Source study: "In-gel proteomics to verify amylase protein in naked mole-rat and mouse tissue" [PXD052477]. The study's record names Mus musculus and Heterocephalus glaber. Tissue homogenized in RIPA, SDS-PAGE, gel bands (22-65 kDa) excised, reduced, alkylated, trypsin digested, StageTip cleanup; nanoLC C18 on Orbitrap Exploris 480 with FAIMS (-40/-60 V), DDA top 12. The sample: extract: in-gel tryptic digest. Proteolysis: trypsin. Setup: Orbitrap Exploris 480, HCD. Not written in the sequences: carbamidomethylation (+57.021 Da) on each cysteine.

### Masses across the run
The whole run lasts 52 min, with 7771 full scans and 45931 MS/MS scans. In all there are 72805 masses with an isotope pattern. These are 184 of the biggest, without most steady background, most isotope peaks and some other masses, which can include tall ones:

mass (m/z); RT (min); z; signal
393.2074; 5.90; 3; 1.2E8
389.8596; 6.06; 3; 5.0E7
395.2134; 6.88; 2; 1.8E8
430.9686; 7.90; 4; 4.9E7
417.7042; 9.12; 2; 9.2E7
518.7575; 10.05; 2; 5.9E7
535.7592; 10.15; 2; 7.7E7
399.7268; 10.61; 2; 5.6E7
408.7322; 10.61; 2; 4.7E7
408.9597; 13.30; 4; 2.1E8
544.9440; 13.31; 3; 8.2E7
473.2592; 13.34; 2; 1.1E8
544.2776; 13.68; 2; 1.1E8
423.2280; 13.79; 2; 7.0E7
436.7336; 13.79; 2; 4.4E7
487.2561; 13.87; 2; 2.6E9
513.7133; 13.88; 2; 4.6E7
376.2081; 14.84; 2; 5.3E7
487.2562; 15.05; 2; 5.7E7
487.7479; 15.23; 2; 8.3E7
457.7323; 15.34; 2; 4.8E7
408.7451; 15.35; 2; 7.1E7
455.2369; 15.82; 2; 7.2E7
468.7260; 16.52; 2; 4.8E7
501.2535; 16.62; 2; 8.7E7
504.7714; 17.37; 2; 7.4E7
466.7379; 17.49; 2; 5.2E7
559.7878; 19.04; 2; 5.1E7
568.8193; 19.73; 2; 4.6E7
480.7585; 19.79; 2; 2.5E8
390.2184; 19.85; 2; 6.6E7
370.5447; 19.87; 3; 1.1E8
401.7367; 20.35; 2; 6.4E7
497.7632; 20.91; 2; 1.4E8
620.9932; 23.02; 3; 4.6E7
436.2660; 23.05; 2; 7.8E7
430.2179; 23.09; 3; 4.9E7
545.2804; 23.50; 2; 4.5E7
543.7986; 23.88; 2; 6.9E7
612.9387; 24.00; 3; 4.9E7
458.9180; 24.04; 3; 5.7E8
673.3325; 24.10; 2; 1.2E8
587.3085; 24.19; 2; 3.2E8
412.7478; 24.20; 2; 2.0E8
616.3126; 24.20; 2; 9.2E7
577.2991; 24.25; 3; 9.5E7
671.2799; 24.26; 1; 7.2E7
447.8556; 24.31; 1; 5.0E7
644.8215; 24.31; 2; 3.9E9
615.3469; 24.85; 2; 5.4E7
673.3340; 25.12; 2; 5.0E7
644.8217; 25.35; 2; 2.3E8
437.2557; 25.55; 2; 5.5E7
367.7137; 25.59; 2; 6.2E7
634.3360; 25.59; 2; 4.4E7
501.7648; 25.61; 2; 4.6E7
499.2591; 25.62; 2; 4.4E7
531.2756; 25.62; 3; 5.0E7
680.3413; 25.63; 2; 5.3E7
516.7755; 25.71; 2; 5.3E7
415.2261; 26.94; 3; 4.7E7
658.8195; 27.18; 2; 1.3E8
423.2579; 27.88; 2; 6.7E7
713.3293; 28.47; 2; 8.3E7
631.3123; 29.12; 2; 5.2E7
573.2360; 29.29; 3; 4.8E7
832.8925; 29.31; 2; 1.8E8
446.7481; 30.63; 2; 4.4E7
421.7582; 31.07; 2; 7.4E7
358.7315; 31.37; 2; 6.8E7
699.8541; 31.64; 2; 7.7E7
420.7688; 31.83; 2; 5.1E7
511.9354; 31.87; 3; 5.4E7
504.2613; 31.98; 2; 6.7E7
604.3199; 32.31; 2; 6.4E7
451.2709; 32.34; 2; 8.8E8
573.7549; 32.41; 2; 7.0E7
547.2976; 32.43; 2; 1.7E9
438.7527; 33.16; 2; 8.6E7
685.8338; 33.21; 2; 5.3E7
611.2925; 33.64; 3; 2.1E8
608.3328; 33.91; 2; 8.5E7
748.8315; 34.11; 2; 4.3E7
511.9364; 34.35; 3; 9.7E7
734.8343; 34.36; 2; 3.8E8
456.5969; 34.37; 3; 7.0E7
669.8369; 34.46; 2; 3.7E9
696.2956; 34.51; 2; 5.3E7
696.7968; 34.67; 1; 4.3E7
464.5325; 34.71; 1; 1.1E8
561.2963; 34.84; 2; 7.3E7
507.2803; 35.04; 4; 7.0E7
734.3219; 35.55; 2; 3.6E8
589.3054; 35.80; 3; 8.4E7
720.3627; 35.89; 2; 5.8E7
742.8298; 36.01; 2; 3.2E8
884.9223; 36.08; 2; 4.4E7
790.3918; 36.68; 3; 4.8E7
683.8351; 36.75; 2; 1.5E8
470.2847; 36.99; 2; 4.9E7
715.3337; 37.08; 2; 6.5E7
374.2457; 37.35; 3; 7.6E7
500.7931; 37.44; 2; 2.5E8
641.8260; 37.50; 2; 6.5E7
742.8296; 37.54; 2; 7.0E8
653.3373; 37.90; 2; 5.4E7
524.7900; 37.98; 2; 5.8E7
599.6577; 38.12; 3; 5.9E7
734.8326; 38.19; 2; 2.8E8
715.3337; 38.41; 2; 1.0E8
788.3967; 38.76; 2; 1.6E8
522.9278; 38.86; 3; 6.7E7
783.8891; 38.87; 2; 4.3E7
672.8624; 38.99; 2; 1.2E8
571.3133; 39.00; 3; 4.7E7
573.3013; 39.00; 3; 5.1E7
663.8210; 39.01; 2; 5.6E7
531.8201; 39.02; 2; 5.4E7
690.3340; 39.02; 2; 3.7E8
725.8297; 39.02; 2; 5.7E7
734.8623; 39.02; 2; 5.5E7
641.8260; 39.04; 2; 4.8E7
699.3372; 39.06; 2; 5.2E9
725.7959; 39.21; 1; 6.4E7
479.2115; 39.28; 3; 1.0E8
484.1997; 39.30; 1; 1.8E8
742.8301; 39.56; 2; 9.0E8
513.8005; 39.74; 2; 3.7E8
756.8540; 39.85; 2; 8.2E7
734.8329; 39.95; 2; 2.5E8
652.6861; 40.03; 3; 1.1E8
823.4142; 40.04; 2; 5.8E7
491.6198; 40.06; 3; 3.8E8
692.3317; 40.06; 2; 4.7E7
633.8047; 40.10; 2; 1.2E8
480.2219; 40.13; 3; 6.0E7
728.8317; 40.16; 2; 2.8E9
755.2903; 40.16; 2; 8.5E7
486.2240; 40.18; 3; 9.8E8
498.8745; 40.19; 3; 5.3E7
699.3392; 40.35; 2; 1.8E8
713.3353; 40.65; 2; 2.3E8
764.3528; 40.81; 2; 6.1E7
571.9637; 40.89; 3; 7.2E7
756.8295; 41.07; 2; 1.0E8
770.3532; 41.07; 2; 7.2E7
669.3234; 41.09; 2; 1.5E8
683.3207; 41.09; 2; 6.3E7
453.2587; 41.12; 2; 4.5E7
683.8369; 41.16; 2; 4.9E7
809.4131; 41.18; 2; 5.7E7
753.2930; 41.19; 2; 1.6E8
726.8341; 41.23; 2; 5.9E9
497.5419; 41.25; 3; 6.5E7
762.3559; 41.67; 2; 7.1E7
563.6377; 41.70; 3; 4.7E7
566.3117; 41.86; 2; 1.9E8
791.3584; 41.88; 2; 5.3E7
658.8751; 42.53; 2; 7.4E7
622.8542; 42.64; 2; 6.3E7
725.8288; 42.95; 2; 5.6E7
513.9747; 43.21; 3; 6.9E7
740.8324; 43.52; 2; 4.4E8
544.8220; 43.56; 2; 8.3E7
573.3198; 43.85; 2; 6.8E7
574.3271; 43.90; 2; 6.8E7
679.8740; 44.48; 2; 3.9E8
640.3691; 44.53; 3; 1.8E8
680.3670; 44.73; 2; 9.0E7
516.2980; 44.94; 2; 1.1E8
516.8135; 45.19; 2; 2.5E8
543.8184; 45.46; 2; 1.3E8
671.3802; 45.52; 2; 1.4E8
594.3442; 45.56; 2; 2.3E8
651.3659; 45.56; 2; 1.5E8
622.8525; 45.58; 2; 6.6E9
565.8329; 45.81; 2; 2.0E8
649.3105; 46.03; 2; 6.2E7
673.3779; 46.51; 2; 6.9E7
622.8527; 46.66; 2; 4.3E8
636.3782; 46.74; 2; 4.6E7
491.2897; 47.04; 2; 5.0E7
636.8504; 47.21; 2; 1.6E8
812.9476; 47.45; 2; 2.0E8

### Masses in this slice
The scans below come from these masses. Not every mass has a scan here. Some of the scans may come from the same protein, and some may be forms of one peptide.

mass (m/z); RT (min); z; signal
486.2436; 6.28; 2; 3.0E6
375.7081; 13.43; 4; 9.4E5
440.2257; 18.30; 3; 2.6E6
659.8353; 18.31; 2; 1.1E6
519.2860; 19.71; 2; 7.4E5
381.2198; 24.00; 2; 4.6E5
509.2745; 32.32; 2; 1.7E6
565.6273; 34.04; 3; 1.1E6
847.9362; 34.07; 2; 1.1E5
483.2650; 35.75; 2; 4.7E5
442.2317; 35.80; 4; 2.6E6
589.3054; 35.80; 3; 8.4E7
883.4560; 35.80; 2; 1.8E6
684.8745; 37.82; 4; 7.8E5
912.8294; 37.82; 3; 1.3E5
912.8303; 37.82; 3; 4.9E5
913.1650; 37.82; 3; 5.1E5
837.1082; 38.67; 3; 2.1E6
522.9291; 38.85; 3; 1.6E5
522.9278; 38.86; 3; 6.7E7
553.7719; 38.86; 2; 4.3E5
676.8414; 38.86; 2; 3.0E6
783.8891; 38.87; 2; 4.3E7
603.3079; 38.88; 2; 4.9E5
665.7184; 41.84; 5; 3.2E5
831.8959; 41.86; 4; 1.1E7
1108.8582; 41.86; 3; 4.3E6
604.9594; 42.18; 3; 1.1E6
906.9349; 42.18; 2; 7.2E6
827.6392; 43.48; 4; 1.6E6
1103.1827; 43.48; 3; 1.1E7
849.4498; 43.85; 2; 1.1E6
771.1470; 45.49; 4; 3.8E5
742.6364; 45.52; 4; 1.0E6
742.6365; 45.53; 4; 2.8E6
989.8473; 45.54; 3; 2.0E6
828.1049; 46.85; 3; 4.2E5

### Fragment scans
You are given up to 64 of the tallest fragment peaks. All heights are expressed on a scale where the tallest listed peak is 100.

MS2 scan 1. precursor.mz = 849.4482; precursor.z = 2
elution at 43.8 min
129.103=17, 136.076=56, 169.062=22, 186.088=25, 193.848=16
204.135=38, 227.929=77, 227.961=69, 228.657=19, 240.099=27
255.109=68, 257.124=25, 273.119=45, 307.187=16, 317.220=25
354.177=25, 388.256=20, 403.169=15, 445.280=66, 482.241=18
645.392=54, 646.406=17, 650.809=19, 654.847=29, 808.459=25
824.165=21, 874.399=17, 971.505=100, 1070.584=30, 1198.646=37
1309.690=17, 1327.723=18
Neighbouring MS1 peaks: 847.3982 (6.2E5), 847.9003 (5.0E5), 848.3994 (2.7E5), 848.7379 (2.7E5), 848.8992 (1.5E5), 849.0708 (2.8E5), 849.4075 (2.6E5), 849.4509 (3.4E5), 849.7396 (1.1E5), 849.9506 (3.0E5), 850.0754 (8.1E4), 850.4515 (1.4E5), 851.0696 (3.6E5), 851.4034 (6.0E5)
Candidates:
  GQSVQQVYYSIGALGK [99%]
Marked peaks:
129.103	y1-H2O
136.076	Y immonium
169.062	b2-NH3
186.088	b2
204.135	y2
255.109	b3-H2O
257.124	internal-QQ
273.119	b3
317.220	y3
354.177	b4-H2O
388.256	y4
445.280	y5
482.241	b5-H2O
645.392	y7
654.847	y12-H2O++
808.459	y8
971.505	y9
1070.584	y10
1198.646	y11
1309.690	y12-NH3

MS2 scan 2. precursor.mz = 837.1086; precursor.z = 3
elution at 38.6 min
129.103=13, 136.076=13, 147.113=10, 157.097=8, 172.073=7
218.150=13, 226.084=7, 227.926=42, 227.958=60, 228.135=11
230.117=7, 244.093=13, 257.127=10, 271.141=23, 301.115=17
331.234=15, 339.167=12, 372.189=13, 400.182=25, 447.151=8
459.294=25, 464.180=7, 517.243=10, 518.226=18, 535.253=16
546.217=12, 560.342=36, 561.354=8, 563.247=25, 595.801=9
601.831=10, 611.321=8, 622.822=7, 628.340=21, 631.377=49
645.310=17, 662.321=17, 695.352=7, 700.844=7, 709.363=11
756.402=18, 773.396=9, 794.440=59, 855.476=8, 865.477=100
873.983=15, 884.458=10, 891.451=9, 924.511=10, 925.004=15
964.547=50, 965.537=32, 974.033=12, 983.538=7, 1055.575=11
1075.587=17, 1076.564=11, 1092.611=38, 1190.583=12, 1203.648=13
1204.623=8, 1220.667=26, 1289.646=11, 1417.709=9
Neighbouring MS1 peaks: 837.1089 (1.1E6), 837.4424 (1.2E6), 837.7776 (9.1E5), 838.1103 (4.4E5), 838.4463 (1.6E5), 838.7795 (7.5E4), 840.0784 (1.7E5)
Candidates:
  VGNEYVTKGQNVQQVAYATGALAK [99%]
Marked peaks:
129.103	a2
136.076	Y immonium
147.113	y1
157.097	b2
172.073	internal-GN
218.150	y2
226.084	internal-NE-H2O
228.135	internal-VQ
244.093	internal-NE
257.127	internal-QQ
271.141	b3
301.115	internal-GNE
331.234	y3
372.189	a4
400.182	b4
459.294	y5
464.180	internal-GNEY
535.253	a5
546.217	b5-NH3
560.342	y6
563.247	b5
595.801	b11++
601.831	y12-H2O++
631.377	y7
662.321	b6
700.844	b13-NH3++
709.363	b13++
773.396	b14++
794.440	y8
865.477	y9
873.983	y17++
891.451	b8
924.511	y18++
925.004	y18++ isotope
964.547	y10
965.537	y19-NH3++
974.033	y19++
1055.575	y20++
1075.587	y11-NH3
1092.611	y11
1190.583	b11
1203.648	y12-NH3
1220.667	y12
1289.646	b12
1417.709	b13

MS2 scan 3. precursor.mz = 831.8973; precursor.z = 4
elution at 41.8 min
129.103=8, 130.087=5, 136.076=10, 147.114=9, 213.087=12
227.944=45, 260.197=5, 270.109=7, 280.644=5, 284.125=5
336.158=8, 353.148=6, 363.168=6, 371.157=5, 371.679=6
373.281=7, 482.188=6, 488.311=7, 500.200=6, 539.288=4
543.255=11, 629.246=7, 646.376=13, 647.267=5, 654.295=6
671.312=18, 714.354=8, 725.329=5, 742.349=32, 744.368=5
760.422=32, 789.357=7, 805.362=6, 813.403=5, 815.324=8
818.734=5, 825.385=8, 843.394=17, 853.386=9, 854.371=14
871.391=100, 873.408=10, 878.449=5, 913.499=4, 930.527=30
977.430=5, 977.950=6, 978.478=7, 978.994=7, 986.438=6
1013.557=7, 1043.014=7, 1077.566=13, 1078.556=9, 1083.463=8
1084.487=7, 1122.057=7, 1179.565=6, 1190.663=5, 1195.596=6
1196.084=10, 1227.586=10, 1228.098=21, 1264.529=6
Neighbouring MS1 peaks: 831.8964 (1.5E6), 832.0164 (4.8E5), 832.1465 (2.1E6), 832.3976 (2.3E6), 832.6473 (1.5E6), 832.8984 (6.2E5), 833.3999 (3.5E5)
Candidates:
  QREEQAEPDGTEEADKSAYLM(+15.99)GLNSADLLK [99%]
Marked peaks:
129.103	y1-H2O
130.087	y1-NH3
136.076	Y immonium
147.114	y1
213.087	internal-PD
260.197	y2
270.109	internal-PDG
336.158	b5++
363.168	b6-NH3++
371.157	internal-PDGT
371.679	b6++
373.281	y3
488.311	y4
500.200	internal-PDGTE
539.288	y10++
543.255	b4
629.246	internal-PDGTEE
646.376	y6
654.295	b5-NH3
671.312	b5
714.354	a6
725.329	b6-NH3
742.349	b6
760.422	y7
818.734	y23+++
843.394	a7
853.386	b7-H2O
854.371	b7-NH3
871.391	b7
913.499	y9-NH3
930.527	y9
977.430	b18-H2O++
986.438	b18++
1077.566	y10
1083.463	b9
1190.663	y11
1195.596	y23-CH4SO++
1227.586	y23++

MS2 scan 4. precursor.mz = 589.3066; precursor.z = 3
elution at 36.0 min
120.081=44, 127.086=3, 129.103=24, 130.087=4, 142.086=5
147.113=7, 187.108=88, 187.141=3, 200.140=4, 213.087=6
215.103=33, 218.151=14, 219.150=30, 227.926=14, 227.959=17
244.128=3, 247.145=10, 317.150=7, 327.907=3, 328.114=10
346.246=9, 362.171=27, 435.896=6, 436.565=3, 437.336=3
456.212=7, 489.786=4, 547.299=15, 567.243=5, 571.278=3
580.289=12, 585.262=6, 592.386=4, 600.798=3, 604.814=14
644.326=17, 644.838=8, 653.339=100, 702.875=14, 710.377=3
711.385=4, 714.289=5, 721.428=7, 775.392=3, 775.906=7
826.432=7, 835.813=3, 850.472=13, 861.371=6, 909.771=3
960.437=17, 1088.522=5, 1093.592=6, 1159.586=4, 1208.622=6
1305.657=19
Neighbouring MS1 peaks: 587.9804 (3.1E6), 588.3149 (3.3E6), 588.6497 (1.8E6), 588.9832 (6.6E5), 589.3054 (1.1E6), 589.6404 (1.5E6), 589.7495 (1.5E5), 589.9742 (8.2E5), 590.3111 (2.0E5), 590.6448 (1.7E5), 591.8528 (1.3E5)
Candidates:
  DVFVPDDKEEFVKAK [99%]
Marked peaks:
120.081	F immonium
129.103	y1-H2O
130.087	y1-NH3
147.113	y1
187.108	a2
200.140	y2-H2O
213.087	internal-PD
215.103	b2
218.151	y2
219.150	internal-VF-CO
244.128	internal-DK
247.145	internal-VF
328.114	internal-PDD
346.246	y3
362.171	b3
456.212	internal-PDDK
489.786	y8++
547.299	y9++
592.386	y5
604.814	y10++
644.326	y11-H2O++
653.339	y11++
702.875	y12++
721.428	y6
850.472	y7
1093.592	y9
1208.622	y10
1305.657	y11

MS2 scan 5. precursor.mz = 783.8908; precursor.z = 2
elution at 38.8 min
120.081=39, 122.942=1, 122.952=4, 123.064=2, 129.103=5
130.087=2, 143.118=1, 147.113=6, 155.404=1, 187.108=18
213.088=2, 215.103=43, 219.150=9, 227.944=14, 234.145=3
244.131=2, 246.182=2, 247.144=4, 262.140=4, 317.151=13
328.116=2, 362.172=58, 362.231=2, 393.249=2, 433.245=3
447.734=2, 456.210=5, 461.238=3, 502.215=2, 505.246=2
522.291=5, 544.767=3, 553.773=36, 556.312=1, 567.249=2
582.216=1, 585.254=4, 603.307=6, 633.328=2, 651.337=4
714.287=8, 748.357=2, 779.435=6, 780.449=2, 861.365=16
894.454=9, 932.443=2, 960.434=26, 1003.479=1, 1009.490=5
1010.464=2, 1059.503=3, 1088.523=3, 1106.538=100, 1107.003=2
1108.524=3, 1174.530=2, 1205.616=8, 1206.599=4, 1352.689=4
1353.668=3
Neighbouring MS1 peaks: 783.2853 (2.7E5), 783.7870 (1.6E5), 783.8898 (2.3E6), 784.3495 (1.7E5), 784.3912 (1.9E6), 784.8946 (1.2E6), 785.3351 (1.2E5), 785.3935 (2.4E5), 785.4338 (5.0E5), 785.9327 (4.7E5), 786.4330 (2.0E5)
Against scan 4, this peptide measures about 199.13 Da lighter. Recurring here: that scan's b2, b3 and y1. Moved by the same mass, divided by the ion's charge: that scan's y5 to 393.249 (y3 here), y6 to 522.291 (y4 here), y7 to 651.337 (y5 here), y9 to 894.454 (y7 here), y9++ to 447.734 (y7++ here).
Candidates:
  DVFVPDDKEEFVK [99%]
Marked peaks:
120.081	F immonium
129.103	y1-H2O
130.087	y1-NH3
147.113	y1
187.108	a2
213.088	internal-PD
215.103	b2
219.150	internal-VF-CO
244.131	internal-DK
246.182	y2
247.144	internal-VF
328.116	internal-PDD
362.172	b3
393.249	y3
433.245	a4
447.734	y7++
456.210	internal-PDDK
461.238	b4
502.215	internal-DKEE
505.246	y8++
522.291	y4
544.767	y9-H2O++
553.773	y9++
585.254	internal-PDDKE
603.307	y10++
633.328	y5-H2O
651.337	y5
779.435	y6
894.454	y7
1009.490	y8
1088.523	y9-H2O
1106.538	y9
1174.530	b10
1205.616	y10
1352.689	y11

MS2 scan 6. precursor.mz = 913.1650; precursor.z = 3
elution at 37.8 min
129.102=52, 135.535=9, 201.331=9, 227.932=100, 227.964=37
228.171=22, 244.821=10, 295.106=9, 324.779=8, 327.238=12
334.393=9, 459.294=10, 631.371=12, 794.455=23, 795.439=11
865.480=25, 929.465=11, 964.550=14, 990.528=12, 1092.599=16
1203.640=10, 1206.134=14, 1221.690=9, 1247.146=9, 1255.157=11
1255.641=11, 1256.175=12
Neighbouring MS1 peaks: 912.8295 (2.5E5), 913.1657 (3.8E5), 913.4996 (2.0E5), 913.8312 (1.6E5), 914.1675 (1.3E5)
Candidates:
  VKVGNEYVTKGQNVQQVAYATGALAK via the M+1 peak [85%]
Marked peaks:
129.102	y1-H2O
228.171	b2
327.238	b3
459.294	y5
865.480	y9
964.550	y10
990.528	b9
1092.599	y11
1203.640	b23++
1255.157	y24++

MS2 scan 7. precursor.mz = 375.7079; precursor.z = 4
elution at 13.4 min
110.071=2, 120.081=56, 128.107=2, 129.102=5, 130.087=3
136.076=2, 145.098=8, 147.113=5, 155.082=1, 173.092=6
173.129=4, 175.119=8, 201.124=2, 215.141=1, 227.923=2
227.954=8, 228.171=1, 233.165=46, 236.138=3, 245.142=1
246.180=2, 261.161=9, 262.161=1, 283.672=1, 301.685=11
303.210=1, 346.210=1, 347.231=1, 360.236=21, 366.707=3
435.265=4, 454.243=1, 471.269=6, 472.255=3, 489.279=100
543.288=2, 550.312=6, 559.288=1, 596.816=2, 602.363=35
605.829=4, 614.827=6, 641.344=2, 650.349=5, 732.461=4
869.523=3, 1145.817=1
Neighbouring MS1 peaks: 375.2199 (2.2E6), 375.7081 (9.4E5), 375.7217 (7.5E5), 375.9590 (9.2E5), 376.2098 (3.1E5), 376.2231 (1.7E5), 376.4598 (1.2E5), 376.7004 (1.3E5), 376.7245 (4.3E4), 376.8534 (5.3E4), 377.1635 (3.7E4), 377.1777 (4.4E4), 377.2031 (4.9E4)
Candidates:
  VTAETEHGKTVTVK [90%]
Marked peaks:
110.071	H immonium
129.102	y1-H2O
130.087	y1-NH3
147.113	y1
173.129	a2
201.124	b2
215.141	y4-NH3++
228.171	y2-H2O
246.180	y2
347.231	y3
435.265	y8++
550.312	y10++
605.829	y11-H2O++
614.827	y11++
641.344	y12-H2O++
650.349	y12++
732.461	y7
869.523	y8

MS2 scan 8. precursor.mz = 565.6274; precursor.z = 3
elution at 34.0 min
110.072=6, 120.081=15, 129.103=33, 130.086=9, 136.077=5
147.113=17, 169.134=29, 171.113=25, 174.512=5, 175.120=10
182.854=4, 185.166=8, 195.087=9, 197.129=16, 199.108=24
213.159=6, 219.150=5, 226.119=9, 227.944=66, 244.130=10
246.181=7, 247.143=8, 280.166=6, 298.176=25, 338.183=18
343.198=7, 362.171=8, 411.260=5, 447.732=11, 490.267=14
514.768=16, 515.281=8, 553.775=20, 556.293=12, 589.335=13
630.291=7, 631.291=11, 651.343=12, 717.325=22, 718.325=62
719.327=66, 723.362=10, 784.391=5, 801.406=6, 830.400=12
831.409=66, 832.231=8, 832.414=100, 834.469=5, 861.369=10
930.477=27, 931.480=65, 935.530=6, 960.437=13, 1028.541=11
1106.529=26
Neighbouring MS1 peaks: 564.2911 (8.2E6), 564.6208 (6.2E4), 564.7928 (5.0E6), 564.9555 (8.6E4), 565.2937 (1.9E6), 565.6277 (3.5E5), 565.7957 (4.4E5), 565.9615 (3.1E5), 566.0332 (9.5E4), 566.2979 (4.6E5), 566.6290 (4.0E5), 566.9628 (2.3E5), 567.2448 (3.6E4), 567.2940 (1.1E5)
Compared with scan 5, the neutral mass is about 128.09 Da heavier. The peaks in common include that scan's y1, y2, y5, y7++, y9 and y9++. Moved by the same mass: that scan's b2 to 343.198 (b3 here), b3 to 490.267 (b4 here), b4 to 589.335 (b5 here).
Candidates:
  KDVFVPDDKEEFVK [99%]
Marked peaks:
120.081	F immonium
129.103	y1-H2O
130.086	y1-NH3
147.113	y1
197.129	y3++
226.119	b2-H2O
244.130	b2
246.181	y2
343.198	b3
447.732	y7++
490.267	b4
553.775	y9++
589.335	b5
651.343	y5
784.391	b7-NH3
801.406	b7
1106.529	y9

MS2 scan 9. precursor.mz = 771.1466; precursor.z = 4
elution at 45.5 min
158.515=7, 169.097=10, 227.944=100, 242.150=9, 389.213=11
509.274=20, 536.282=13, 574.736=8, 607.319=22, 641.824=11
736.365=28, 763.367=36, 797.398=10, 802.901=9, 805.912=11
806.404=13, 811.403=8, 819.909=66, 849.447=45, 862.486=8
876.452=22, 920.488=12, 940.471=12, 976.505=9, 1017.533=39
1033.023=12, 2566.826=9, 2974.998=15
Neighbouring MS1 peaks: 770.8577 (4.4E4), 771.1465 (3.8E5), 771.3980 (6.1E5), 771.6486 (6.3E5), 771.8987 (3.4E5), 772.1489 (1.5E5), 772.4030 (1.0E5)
Candidates:
  KDNPNANKGTLEDQIIQANPALEAFGNAK [90%]
Marked peaks:
169.097	internal-PA
242.150	internal-QI
389.213	y4
509.274	y10++
536.282	y5
607.319	y6
641.824	b12++
736.365	y7
763.367	b14++
811.403	b15-NH3++
819.909	b15++
849.447	y8
876.452	b16++
920.488	y9
940.471	b17++
1017.533	y10
1033.023	b19++

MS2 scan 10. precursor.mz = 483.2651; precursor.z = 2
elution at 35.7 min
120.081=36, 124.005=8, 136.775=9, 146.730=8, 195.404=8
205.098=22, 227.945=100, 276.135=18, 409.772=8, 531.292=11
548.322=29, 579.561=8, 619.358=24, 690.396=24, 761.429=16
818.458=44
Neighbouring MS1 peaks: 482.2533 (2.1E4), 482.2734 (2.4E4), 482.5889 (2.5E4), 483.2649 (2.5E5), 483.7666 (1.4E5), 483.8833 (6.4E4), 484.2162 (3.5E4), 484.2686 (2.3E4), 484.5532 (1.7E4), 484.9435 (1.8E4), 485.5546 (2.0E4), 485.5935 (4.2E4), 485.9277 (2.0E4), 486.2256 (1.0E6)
Candidates:
  FGAAAPYLR [99%]
Marked peaks:
120.081	F immonium
205.098	b2
276.135	b3
531.292	y4-NH3
548.322	y4
619.358	y5
690.396	y6
761.429	y7
818.458	y8

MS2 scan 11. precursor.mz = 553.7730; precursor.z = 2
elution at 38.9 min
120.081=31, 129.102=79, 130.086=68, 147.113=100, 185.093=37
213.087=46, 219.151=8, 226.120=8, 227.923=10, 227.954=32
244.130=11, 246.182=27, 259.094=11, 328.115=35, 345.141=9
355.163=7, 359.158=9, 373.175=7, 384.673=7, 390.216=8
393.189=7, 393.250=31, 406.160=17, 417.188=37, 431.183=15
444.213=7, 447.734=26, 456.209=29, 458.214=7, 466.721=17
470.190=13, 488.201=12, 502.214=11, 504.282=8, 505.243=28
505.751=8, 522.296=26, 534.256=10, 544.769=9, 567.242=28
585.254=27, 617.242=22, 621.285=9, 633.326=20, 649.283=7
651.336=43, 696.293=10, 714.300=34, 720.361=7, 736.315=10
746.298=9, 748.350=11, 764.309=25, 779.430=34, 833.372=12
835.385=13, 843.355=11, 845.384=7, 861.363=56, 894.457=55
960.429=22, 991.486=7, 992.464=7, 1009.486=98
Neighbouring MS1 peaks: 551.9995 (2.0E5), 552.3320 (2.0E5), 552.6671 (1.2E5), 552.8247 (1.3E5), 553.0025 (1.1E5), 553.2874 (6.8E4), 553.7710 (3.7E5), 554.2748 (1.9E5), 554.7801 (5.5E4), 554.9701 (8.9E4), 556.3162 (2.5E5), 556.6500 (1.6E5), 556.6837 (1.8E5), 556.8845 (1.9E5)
Relative to scan 5, the neutral mass is about 460.24 Da lighter. The two peak together, so the shorter may have broken off the longer in the ion source. Shared peaks include scan 5's y3, y4, y5, y6, y7, y7++, y8 and y8++. Moved by the same mass: that scan's b10 to 714.300 (b6 here).
Candidates:
  PDDKEEFVK [99%]
Marked peaks:
120.081	F immonium
129.102	y1-H2O
130.086	y1-NH3
147.113	y1
185.093	a2
213.087	b2
244.130	internal-DK
246.182	y2
259.094	internal-EE
328.115	b3
355.163	internal-DKE-H2O
359.158	internal-DDK
373.175	internal-DKE
390.216	y6++
393.250	y3
406.160	internal-EEF
431.183	b7++
447.734	y7++
456.209	b4
488.201	internal-DDKE
502.214	internal-DKEE
504.282	y4-H2O
505.243	y8++
522.296	y4
534.256	internal-KEEF
544.769	prec-H2O++
567.242	b5-H2O
585.254	b5
633.326	y5-H2O
651.336	y5
714.300	b6
779.430	y6
833.372	a7
843.355	b7-H2O
861.363	b7
894.457	y7
960.429	b8
992.464	y8-NH3
1009.486	y8

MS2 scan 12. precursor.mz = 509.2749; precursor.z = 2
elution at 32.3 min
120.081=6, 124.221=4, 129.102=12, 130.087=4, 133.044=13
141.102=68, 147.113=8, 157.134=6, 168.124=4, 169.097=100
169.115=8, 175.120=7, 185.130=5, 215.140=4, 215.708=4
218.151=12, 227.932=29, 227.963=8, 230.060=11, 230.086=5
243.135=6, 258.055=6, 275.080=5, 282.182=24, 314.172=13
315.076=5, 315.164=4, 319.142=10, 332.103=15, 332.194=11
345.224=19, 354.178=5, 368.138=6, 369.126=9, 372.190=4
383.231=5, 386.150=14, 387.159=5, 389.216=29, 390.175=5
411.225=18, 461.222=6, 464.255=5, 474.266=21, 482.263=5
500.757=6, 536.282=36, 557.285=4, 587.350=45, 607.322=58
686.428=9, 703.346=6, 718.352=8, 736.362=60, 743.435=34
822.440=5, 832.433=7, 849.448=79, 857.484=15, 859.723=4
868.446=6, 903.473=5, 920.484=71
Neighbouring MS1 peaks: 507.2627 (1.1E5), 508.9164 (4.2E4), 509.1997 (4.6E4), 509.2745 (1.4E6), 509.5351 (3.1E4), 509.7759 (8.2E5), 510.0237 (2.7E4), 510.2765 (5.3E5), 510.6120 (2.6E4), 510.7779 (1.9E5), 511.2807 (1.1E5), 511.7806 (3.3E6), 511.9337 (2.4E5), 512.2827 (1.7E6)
Compared with scan 9, this peptide measures about 2064.02 Da lighter. Recurring here: scan 9's y4, y5, y6, y7, y8 and y9.
Candidates:
  PALEAFGNAK [99%]
Marked peaks:
120.081	F immonium
129.102	y1-H2O
130.087	y1-NH3
141.102	a2
147.113	y1
157.134	internal-AL-CO
169.097	b2
185.130	internal-AL
215.140	internal-LE-CO
218.151	y2
243.135	internal-LE
282.182	b3
314.172	internal-ALE
315.164	y3-NH3
319.142	internal-FGN
332.194	y3
372.190	y4-NH3
383.231	a4
389.216	y4
390.175	internal-AFGN
411.225	b4
464.255	b5-H2O
482.263	b5
500.757	prec-NH3++
536.282	y5
607.322	y6
718.352	y7-H2O
736.362	y7
849.448	y8
920.484	y9

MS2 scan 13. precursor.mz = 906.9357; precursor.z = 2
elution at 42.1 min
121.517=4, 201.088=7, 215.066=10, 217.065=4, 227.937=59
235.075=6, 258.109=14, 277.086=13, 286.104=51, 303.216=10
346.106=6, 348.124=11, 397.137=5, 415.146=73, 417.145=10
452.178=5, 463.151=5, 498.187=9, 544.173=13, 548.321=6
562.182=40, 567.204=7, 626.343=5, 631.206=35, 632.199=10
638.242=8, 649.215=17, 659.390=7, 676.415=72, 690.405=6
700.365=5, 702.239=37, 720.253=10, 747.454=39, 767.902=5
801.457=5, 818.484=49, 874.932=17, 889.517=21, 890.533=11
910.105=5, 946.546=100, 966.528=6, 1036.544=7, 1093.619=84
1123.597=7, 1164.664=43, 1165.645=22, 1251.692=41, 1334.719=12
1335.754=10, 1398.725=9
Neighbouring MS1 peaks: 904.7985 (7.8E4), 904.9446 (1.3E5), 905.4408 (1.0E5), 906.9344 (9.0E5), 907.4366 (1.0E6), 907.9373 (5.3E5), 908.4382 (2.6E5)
Candidates:
  (+42.01)-GDAEM(+15.99)SAFGAAAPYLRK [99%]
Marked peaks:
201.088	internal-AE
215.066	b2
217.065	internal-M(+15.99)S-H2O
235.075	internal-M(+15.99)S
258.109	a3
277.086	internal-EM(+15.99)
286.104	b3
303.216	y2
348.124	internal-AEM(+15.99)
397.137	b4-H2O
415.146	b4
463.151	internal-DAEM(+15.99)
498.187	b5-CH4SO
544.173	b5-H2O
562.182	b5
626.343	y12++
631.206	b6-H2O
649.215	b6
659.390	y5-NH3
676.415	y5
702.239	b7-H2O
720.253	b7
747.454	y6
801.457	y7-NH3
818.484	y7
874.932	prec-CH4SO++
889.517	y8
946.546	y9
1093.619	y10
1164.664	y11
1251.692	y12
1334.719	y13-CH4SO
1398.725	y13

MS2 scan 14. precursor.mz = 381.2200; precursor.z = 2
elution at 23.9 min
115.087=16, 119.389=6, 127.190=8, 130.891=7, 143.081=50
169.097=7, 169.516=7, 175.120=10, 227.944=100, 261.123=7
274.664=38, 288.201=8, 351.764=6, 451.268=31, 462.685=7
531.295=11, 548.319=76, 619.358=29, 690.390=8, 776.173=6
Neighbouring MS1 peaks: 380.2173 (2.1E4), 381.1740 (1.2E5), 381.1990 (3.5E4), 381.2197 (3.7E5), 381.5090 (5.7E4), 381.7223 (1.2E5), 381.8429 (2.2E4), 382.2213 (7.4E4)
Relative to scan 10, this peptide measures about 204.09 Da lighter. Recurring here: that scan's y4, y5 and y6.
Candidates:
  AAAPYLR [99%]
Marked peaks:
115.087	a2
143.081	b2
169.097	internal-AP
175.120	y1
261.123	internal-PY
274.664	y4++
288.201	y2
451.268	y3
531.295	y4-NH3
548.319	y4
619.358	y5
690.390	y6

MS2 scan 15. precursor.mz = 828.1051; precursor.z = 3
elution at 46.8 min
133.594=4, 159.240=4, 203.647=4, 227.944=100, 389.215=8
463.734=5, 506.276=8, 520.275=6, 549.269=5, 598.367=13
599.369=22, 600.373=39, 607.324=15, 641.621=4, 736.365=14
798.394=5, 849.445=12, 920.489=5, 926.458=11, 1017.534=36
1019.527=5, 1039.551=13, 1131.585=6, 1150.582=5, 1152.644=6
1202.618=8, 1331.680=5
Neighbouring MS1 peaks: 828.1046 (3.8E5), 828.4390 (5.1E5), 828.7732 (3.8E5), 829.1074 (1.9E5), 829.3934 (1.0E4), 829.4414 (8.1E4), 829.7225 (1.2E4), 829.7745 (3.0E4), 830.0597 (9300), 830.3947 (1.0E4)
Against scan 12, the neutral mass is about 1464.76 Da heavier. Recurring here: that scan's y4, y6, y7, y8 and y9.
Candidates:
  PGKGTLEDQIIQANPALEAFGNAK [99%]
Marked peaks:
389.215	y4
463.734	b9++
520.275	b10++
607.324	y6
736.365	y7
798.394	b8
849.445	y8
920.489	y9
926.458	b9
1017.534	y10
1039.551	b10
1131.585	y11
1152.644	b11
1202.618	y12

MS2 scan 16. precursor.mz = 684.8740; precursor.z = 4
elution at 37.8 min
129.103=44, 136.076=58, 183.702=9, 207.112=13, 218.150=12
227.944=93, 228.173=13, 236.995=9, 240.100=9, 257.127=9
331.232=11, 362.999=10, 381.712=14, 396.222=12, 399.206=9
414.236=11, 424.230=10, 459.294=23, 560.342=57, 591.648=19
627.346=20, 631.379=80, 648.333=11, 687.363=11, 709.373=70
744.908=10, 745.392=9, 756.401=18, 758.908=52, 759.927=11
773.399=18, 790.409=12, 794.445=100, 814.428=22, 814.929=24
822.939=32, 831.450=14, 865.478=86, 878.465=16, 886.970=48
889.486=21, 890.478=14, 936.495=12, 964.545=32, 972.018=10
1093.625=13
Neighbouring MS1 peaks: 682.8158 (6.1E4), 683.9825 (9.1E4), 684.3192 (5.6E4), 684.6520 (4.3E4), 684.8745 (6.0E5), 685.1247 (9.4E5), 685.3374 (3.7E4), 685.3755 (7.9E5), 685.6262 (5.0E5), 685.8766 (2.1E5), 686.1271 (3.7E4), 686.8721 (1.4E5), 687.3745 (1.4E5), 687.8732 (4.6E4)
Relative to scan 2, this peptide measures about 227.16 Da heavier. Shared peaks include scan 2's y2, y3, y5, y6, y7, y8, y9 and y10. Shifted by that mass, divided by the ion's charge: scan 2's b4 to 627.346 (b6 here), b5 to 790.409 (b7 here), b6 to 889.486 (b8 here), b11++ to 709.373 (b13++ here), b13++ to 822.939 (b15++ here).
Candidates:
  VKVGNEYVTKGQNVQQVAYATGALAK [99%]
Marked peaks:
129.103	y1-H2O
136.076	Y immonium
218.150	y2
228.173	b2
331.232	y3
424.230	y9-H2O++
459.294	y5
560.342	y6
591.648	b16+++
627.346	b6
631.379	y7
709.373	b13++
758.908	b14++
790.409	b7
794.445	y8
814.428	b15-NH3++
814.929	b15-NH3++ isotope
822.939	b15++
865.478	y9
878.465	b16-NH3++
886.970	b16++
889.486	b8
936.495	b17++
964.545	y10
972.018	b18++

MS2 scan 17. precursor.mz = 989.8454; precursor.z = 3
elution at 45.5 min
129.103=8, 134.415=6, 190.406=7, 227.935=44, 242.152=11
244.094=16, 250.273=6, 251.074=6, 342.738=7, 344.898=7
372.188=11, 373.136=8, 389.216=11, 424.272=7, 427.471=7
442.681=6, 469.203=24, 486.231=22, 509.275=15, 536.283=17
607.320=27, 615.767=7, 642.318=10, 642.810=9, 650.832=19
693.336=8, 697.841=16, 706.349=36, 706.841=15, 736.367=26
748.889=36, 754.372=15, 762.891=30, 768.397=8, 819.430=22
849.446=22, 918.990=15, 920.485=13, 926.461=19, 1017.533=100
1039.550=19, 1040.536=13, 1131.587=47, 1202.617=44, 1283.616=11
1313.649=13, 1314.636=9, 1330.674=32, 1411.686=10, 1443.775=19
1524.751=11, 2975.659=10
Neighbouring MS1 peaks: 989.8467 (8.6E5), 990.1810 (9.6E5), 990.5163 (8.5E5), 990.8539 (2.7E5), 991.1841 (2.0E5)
Against scan 15, this peptide measures about 485.22 Da heavier. Shared peaks include scan 15's y4, y6, y7, y8, y9, y10, y11 and y12. Shifted by that mass, divided by the ion's charge: that scan's b8 to 1283.616 (b12 here), b9 to 1411.686 (b13 here), b9++ to 706.349 (b13++ here), b10 to 1524.751 (b14 here), b10++ to 762.891 (b14++ here).
Candidates:
  KDQNPGKGTLEDQIIQANPALEAFGNAK [99%]
Marked peaks:
129.103	y1-H2O
242.152	internal-QI
244.094	internal-DQ
372.188	b3
373.136	internal-EDQ
389.216	y4
469.203	b4-NH3
486.231	b4
509.275	y10++
536.283	y5
607.320	y6
642.318	b12++
697.841	b13-NH3++
706.349	b13++
736.367	y7
754.372	b14-NH3++
762.891	b14++
768.397	b7
819.430	b15++
849.446	y8
918.990	b17++
920.485	y9
926.461	b9
1017.533	y10
1039.550	b10
1131.587	y11
1202.617	y12
1283.616	b12
1313.649	y13-NH3
1330.674	y13
1411.686	b13
1443.775	y14
1524.751	b14

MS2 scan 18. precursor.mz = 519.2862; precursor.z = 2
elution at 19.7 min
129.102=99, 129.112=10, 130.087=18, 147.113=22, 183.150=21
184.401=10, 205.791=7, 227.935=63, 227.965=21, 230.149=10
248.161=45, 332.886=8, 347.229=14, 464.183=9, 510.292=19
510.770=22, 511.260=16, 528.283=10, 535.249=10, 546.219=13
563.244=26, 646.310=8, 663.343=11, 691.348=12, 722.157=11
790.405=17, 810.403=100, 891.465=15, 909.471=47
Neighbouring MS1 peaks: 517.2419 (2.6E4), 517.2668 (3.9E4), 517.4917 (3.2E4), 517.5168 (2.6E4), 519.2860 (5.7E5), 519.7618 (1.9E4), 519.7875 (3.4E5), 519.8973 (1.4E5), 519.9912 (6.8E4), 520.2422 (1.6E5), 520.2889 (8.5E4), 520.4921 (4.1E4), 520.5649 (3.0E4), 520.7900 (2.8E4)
Candidates:
  KVGNEYVTK [99%]
Marked peaks:
129.102	y1-H2O
130.087	y1-NH3
147.113	y1
230.149	y2-H2O
248.161	y2
347.229	y3
510.292	y4
510.770	prec-NH3++
511.260	b5-NH3
528.283	b5
691.348	b6
790.405	b7
810.403	y7
891.465	b8
909.471	y8

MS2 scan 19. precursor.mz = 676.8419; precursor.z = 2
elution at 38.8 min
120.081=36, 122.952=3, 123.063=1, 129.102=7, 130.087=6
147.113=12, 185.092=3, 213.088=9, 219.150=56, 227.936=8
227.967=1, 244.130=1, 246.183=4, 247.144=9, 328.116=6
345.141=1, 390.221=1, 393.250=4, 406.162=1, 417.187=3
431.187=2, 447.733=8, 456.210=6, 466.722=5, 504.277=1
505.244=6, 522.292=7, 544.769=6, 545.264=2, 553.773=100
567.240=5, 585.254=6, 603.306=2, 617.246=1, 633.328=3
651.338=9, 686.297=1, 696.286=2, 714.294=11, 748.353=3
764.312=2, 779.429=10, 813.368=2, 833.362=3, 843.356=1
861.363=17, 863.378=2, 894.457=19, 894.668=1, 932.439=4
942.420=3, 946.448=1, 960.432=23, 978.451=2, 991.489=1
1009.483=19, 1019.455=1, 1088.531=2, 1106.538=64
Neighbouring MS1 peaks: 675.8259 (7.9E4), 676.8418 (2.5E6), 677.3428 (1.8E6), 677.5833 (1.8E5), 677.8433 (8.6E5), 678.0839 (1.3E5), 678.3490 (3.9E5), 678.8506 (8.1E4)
Compared with scan 5, this peptide measures about 214.10 Da lighter. The two peak together, so the shorter may have broken off the longer in the ion source. Shared peaks include scan 5's y6, y7, y7++, y8, y8++, y9, y9++ and y10++. Moved by the same mass: that scan's b4 to 247.144 (b2 here), b10 to 960.432 (b8 here).
Candidates:
  FVPDDKEEFVK [99%]
Marked peaks:
120.081	F immonium
129.102	y1-H2O
130.087	y1-NH3
147.113	y1
185.092	internal-PD-CO
213.088	internal-PD
219.150	a2
244.130	internal-DK
246.183	y2
247.144	b2
328.116	internal-PDD
390.221	y6++
393.250	y3
406.162	internal-EEF
447.733	y7++
456.210	internal-PDDK
504.277	y4-H2O
505.244	y8++
522.292	y4
544.769	y9-H2O++
545.264	y9-NH3++
553.773	y9++
585.254	internal-PDDKE
603.306	y10++
633.328	y5-H2O
651.338	y5
714.294	internal-PDDKEE
779.429	y6
894.457	y7
932.439	a8
942.420	b8-H2O
960.432	b8
1009.483	y8
1088.531	y9-H2O
1106.538	y9

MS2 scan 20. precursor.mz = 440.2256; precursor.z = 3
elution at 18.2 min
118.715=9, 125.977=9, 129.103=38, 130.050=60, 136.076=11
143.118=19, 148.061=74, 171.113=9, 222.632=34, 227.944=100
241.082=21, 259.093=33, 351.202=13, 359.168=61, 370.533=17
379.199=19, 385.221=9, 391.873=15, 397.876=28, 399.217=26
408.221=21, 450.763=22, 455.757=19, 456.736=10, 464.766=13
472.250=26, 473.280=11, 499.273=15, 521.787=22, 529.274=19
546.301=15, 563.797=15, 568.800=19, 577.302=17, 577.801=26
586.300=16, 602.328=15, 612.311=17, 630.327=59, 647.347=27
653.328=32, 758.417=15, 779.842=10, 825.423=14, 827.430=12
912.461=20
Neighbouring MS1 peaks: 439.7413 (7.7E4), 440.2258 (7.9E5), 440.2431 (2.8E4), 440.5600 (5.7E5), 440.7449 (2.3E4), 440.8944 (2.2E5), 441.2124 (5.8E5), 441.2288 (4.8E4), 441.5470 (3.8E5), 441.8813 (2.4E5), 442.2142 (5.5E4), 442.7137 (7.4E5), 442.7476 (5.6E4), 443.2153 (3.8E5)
Candidates:
  SRDIGTKGLNEE [99%]
Marked peaks:
130.050	y1-H2O
143.118	internal-IG-CO
148.061	y1
171.113	internal-IG
259.093	y2-H2O
359.168	b3
385.221	internal-RDI
399.217	b8-H2O++
408.221	b8++
455.757	b9-H2O++
464.766	b9++
472.250	b4
521.787	b10++
529.274	b5
577.302	b11-H2O++
577.801	b11-NH3++
602.328	a6
612.311	b6-H2O
630.327	b6
758.417	b7

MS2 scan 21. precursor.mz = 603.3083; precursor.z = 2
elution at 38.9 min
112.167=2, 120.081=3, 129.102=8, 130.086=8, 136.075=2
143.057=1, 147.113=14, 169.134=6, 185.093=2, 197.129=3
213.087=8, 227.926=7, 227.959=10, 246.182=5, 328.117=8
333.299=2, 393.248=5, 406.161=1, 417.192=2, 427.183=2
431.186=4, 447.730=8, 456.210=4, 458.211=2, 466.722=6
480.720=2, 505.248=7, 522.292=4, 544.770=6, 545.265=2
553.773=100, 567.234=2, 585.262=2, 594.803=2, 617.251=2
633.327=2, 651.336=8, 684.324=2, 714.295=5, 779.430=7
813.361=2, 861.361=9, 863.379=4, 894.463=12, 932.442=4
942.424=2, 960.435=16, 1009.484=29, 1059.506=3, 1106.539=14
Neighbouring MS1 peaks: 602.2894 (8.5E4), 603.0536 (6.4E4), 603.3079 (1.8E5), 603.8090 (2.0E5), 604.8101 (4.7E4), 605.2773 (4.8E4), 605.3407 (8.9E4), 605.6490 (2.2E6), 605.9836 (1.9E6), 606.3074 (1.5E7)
Compared with scan 11, the neutral mass is about 99.07 Da heavier. The two peak together, so the shorter may have broken off the longer in the ion source. The peaks in common include scan 11's y3, y4, y5, y6, y7, y7++, y8 and y8++. Moved by the same mass, divided by the ion's charge: scan 11's b3 to 427.183 (b4 here), b5 to 684.324 (b6 here), b6 to 813.361 (b7 here), b7 to 960.435 (b8 here), b7++ to 480.720 (b8++ here).
Candidates:
  VPDDKEEFVK [99%]
Marked peaks:
120.081	F immonium
129.102	y1-H2O
130.086	y1-NH3
147.113	y1
169.134	a2
185.093	internal-PD-CO
197.129	b2
213.087	internal-PD
246.182	y2
328.117	internal-PDD
393.248	y3
406.161	internal-EEF
427.183	b4
447.730	y7++
456.210	internal-PDDK
480.720	b8++
505.248	y8++
522.292	y4
544.770	y9-H2O++
545.265	y9-NH3++
553.773	y9++
594.803	prec-NH3++
633.327	y5-H2O
651.336	y5
684.324	b6
714.295	internal-PDDKEE
779.430	y6
813.361	b7
894.463	y7
932.442	a8
942.424	b8-H2O
960.435	b8
1009.484	y8
1059.506	b9
1106.539	y9

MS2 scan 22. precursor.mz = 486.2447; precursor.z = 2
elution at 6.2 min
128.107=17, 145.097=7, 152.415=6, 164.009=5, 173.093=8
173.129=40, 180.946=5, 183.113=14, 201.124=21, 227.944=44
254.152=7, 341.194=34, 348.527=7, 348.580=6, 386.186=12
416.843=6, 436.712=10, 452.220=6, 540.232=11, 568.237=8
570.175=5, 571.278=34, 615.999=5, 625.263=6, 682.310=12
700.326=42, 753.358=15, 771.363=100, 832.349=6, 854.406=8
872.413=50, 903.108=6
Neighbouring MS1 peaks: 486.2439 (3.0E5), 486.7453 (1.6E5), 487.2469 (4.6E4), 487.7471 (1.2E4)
Against scan 7, this peptide measures about 528.33 Da lighter. Shared peaks include scan 7's b2. Shifted by that mass, divided by the ion's charge: that scan's y8 to 341.194 (y3 here), y12++ to 386.186 (y7++ here).
Candidates:
  VTAETEHGK [99%]
Marked peaks:
145.097	internal-TA-CO
173.093	internal-TA
173.129	a2
183.113	b2-H2O
201.124	b2
254.152	b3-H2O
341.194	y3
386.186	y7++
436.712	y8++
452.220	y4-H2O
571.278	y5
682.310	y6-H2O
700.326	y6
753.358	y7-H2O
771.363	y7
854.406	y8-H2O
872.413	y8

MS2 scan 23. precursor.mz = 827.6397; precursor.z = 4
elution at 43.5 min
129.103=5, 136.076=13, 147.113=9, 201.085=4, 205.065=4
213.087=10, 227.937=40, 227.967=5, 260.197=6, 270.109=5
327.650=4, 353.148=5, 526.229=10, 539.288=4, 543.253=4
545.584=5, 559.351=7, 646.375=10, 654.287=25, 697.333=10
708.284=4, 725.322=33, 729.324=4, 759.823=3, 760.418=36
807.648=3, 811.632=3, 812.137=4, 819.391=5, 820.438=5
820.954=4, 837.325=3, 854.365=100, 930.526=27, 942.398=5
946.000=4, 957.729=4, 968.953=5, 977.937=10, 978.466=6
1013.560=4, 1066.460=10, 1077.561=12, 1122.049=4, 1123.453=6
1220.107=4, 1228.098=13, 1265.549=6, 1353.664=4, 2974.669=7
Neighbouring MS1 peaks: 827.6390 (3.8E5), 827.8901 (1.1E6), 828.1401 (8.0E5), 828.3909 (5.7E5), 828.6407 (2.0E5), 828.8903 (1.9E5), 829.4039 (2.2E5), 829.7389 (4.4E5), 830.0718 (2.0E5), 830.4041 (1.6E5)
Relative to scan 3, the neutral mass is about 17.03 Da lighter. The peaks in common include scan 3's y1, y2, y6, y7, y9, y10 and y10++. Shifted by that mass, divided by the ion's charge: scan 3's b4 to 526.229, b5 to 654.287, b5++ to 327.650, b6 to 725.322, b7 to 854.365.
Candidates:
  (-17.03)-QREEQAEPDGTEEADKSAYLM(+15.99)GLNSADLLK [99%]
Marked peaks:
129.103	y1-H2O
136.076	Y immonium
147.113	y1
201.085	internal-AE
205.065	internal-M(+15.99)G
213.087	internal-PD
260.197	y2
270.109	internal-PDG
327.650	b5++
526.229	b4
539.288	y10++
543.253	internal-REEQ
559.351	y5
646.375	y6
654.287	b5
708.284	b6-NH3
725.322	b6
760.418	y7
820.438	y15++
837.325	b7-NH3
854.365	b7
930.526	y9
942.398	b17++
1013.560	y10-CH4SO
1066.460	b9
1077.561	y10
1123.453	b10
1265.549	b23-H2O++

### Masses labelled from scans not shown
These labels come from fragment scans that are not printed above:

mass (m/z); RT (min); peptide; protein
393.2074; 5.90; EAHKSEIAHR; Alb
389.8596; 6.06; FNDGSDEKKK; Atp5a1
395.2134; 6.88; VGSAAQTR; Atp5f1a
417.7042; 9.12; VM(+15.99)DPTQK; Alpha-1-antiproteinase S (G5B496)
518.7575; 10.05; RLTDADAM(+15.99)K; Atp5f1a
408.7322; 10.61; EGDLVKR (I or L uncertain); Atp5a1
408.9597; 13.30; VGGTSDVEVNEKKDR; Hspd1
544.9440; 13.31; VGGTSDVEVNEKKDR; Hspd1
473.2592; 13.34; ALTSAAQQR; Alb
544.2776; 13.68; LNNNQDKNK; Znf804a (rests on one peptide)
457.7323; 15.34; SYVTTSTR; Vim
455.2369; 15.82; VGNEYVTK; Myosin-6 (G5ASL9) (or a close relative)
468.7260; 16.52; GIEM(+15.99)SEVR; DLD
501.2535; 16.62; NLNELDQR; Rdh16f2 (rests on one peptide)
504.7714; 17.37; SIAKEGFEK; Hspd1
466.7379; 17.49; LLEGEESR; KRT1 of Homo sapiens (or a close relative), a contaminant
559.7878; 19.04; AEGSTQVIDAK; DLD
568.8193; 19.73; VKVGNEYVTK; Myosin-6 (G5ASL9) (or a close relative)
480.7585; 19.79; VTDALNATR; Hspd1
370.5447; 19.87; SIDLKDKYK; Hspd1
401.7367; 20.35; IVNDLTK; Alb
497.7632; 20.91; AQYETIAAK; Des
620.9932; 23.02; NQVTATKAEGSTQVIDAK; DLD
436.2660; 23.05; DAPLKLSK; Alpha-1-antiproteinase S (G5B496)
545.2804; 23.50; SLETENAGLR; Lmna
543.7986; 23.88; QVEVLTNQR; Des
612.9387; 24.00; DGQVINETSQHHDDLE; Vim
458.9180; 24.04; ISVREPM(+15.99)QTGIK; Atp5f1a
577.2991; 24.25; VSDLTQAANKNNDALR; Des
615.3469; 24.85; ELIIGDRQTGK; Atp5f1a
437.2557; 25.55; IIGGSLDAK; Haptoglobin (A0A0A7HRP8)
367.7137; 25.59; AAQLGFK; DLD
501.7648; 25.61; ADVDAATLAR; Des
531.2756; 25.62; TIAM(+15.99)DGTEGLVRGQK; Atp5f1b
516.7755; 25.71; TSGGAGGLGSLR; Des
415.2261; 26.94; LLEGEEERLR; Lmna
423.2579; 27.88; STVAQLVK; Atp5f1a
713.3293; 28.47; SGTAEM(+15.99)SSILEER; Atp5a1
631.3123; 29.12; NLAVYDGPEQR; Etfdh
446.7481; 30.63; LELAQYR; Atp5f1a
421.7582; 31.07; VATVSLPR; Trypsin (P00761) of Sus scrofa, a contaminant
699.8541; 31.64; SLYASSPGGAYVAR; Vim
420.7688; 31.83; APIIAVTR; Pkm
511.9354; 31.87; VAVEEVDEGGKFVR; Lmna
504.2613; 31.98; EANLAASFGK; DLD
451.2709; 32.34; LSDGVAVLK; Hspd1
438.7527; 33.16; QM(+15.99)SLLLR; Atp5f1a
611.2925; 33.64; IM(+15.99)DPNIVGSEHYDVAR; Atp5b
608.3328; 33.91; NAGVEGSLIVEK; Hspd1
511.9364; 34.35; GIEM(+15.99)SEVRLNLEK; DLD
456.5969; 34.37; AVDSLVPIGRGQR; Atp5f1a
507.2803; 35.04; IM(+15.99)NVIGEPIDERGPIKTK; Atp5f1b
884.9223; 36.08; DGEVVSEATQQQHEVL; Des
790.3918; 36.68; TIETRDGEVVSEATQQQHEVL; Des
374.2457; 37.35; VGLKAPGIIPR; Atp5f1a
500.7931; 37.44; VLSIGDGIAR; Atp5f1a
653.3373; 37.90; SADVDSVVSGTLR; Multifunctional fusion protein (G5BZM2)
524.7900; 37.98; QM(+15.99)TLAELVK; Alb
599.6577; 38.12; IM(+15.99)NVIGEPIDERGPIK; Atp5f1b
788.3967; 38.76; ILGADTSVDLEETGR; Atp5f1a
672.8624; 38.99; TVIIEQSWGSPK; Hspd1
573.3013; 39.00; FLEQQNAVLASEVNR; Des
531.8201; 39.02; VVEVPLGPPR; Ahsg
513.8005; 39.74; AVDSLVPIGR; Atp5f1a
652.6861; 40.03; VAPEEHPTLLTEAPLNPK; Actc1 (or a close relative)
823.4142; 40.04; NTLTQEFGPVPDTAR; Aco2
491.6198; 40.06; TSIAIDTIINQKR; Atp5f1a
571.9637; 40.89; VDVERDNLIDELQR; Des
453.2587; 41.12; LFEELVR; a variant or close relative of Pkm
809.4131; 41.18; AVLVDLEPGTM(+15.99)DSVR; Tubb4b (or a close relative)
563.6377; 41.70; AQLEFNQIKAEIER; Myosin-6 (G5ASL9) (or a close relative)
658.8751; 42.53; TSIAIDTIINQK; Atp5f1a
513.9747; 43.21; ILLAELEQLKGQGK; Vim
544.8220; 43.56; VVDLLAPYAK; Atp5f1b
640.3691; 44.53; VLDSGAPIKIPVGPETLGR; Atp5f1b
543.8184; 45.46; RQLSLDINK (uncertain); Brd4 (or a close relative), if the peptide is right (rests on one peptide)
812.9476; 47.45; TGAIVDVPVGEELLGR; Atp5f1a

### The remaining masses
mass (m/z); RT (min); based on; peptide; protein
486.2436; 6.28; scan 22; VTAETEHGK; Myosin-6 (G5ASL9)
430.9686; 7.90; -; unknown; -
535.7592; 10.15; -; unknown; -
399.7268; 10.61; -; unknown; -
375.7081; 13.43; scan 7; VTAETEHGKTVTVK; Myosin-6 (G5ASL9)
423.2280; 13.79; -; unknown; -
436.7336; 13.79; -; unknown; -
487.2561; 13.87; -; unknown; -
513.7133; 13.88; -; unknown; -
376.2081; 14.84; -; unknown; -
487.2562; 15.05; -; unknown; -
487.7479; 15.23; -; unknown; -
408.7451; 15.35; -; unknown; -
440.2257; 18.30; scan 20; SRDIGTKGLNEE; a variant or close relative of Myosin-6 (G5ASL9)
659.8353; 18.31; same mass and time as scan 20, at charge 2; SRDIGTKGLNEE; a variant or close relative of Myosin-6 (G5ASL9)
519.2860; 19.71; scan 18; KVGNEYVTK; Myosin-6 (G5ASL9) (or a close relative)
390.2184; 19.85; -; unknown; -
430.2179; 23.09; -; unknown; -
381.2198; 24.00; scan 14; AAAPYLR; Myosin-6 (G5ASL9)
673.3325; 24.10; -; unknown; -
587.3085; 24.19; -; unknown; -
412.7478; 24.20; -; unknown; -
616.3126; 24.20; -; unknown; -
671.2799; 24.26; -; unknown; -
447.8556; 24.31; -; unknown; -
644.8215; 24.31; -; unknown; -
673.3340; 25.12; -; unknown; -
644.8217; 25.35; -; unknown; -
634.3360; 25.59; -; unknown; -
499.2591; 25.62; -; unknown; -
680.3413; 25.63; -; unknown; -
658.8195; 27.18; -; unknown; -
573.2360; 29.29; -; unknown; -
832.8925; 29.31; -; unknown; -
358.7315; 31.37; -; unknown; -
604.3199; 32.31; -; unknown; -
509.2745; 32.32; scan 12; PALEAFGNAK; Myosin-6 (G5ASL9) (or a close relative)
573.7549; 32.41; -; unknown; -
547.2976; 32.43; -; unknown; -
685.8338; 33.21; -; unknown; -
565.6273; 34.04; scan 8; KDVFVPDDKEEFVK; Myosin-6 (G5ASL9)
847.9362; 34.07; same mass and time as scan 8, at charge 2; KDVFVPDDKEEFVK; Myosin-6 (G5ASL9)
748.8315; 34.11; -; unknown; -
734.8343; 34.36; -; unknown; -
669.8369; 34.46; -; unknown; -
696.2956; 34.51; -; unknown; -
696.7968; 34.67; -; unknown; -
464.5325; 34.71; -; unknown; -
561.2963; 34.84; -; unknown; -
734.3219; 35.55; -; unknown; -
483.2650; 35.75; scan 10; FGAAAPYLR; Myosin-6 (G5ASL9)
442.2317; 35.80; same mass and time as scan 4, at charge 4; DVFVPDDKEEFVKAK; Myosin-6 (G5ASL9)
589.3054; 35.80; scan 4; DVFVPDDKEEFVKAK; Myosin-6 (G5ASL9)
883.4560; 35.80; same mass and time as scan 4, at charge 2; DVFVPDDKEEFVKAK; Myosin-6 (G5ASL9)
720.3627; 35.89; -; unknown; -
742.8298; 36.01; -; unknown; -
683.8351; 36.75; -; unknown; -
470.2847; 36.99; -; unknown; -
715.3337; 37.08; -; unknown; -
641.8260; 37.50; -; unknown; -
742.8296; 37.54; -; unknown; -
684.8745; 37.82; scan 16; VKVGNEYVTKGQNVQQVAYATGALAK; Myosin-6 (G5ASL9)
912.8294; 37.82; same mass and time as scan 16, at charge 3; VKVGNEYVTKGQNVQQVAYATGALAK; Myosin-6 (G5ASL9)
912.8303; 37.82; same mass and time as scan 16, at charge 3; VKVGNEYVTKGQNVQQVAYATGALAK; Myosin-6 (G5ASL9)
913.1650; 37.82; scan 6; VKVGNEYVTKGQNVQQVAYATGALAK via the M+1 peak; Myosin-6 (G5ASL9)
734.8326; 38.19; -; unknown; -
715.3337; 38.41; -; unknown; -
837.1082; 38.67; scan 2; VGNEYVTKGQNVQQVAYATGALAK; Myosin-6 (G5ASL9)
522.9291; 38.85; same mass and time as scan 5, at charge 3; DVFVPDDKEEFVK; Myosin-6 (G5ASL9)
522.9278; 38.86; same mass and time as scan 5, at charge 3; DVFVPDDKEEFVK; Myosin-6 (G5ASL9)
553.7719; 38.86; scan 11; PDDKEEFVK; Myosin-6 (G5ASL9)
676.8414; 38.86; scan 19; FVPDDKEEFVK; Myosin-6 (G5ASL9)
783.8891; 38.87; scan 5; DVFVPDDKEEFVK; Myosin-6 (G5ASL9)
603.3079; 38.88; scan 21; VPDDKEEFVK; Myosin-6 (G5ASL9)
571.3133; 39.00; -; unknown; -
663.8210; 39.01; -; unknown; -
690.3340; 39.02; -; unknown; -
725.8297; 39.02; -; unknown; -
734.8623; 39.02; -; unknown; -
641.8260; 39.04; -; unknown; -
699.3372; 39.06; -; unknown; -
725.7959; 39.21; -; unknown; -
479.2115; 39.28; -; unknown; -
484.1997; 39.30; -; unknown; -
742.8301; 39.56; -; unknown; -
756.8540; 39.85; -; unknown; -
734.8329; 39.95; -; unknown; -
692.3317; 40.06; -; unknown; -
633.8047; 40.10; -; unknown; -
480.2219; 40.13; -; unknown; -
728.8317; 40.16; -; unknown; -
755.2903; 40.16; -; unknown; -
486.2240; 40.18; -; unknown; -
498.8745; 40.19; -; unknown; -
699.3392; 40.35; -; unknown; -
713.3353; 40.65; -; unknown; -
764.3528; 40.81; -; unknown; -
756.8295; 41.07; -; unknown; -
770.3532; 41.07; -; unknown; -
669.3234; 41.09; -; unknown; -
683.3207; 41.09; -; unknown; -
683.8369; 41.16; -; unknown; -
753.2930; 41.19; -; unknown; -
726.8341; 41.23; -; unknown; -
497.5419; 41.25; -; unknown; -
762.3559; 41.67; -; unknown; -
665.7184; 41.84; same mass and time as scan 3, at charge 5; QREEQAEPDGTEEADKSAYLM(+15.99)GLNSADLLK; Myosin-6 (G5ASL9)
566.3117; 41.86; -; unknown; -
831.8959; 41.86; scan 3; QREEQAEPDGTEEADKSAYLM(+15.99)GLNSADLLK; Myosin-6 (G5ASL9)
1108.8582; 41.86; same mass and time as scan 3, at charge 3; QREEQAEPDGTEEADKSAYLM(+15.99)GLNSADLLK; Myosin-6 (G5ASL9)
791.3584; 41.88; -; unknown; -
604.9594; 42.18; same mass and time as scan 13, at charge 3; (+42.01)-GDAEM(+15.99)SAFGAAAPYLRK; Myosin-6 (G5ASL9)
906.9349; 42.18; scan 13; (+42.01)-GDAEM(+15.99)SAFGAAAPYLRK; Myosin-6 (G5ASL9)
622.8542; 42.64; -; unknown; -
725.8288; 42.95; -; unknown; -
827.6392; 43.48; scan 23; (-17.03)-QREEQAEPDGTEEADKSAYLM(+15.99)GLNSADLLK; Myosin-6 (G5ASL9)
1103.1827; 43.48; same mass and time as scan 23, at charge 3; (-17.03)-QREEQAEPDGTEEADKSAYLM(+15.99)GLNSADLLK; Myosin-6 (G5ASL9)
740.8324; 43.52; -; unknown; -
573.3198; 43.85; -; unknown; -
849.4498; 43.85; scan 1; GQSVQQVYYSIGALGK; a variant or close relative of Myosin-6 (G5ASL9)
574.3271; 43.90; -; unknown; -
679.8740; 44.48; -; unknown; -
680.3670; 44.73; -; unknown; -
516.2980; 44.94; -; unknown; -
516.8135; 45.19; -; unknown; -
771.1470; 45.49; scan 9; KDNPNANKGTLEDQIIQANPALEAFGNAK; a variant or close relative of Myosin-6 (G5ASL9)
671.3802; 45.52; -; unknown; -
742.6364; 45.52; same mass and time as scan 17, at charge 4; KDQNPGKGTLEDQIIQANPALEAFGNAK; Myosin-6 (G5ASL9)
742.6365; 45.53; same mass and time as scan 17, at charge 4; KDQNPGKGTLEDQIIQANPALEAFGNAK; Myosin-6 (G5ASL9)
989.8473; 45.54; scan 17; KDQNPGKGTLEDQIIQANPALEAFGNAK; Myosin-6 (G5ASL9)
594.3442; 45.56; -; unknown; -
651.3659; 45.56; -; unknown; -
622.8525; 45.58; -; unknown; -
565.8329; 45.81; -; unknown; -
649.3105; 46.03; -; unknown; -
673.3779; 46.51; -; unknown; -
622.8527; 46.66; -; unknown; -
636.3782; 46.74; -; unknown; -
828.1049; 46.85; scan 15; PGKGTLEDQIIQANPALEAFGNAK; Myosin-6 (G5ASL9)
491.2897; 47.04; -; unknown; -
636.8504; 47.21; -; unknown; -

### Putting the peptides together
- Scans 1, 2, 3, 4, 5, 6, 7, 8, 9, 10, 11, 12, 13, 14, 15, 16, 17, 18, 19, 20, 21, 22 and 23: 21 peptides of Myosin-6 (GW7_06150, G5ASL9, Heterocephalus glaber) or of its close relatives.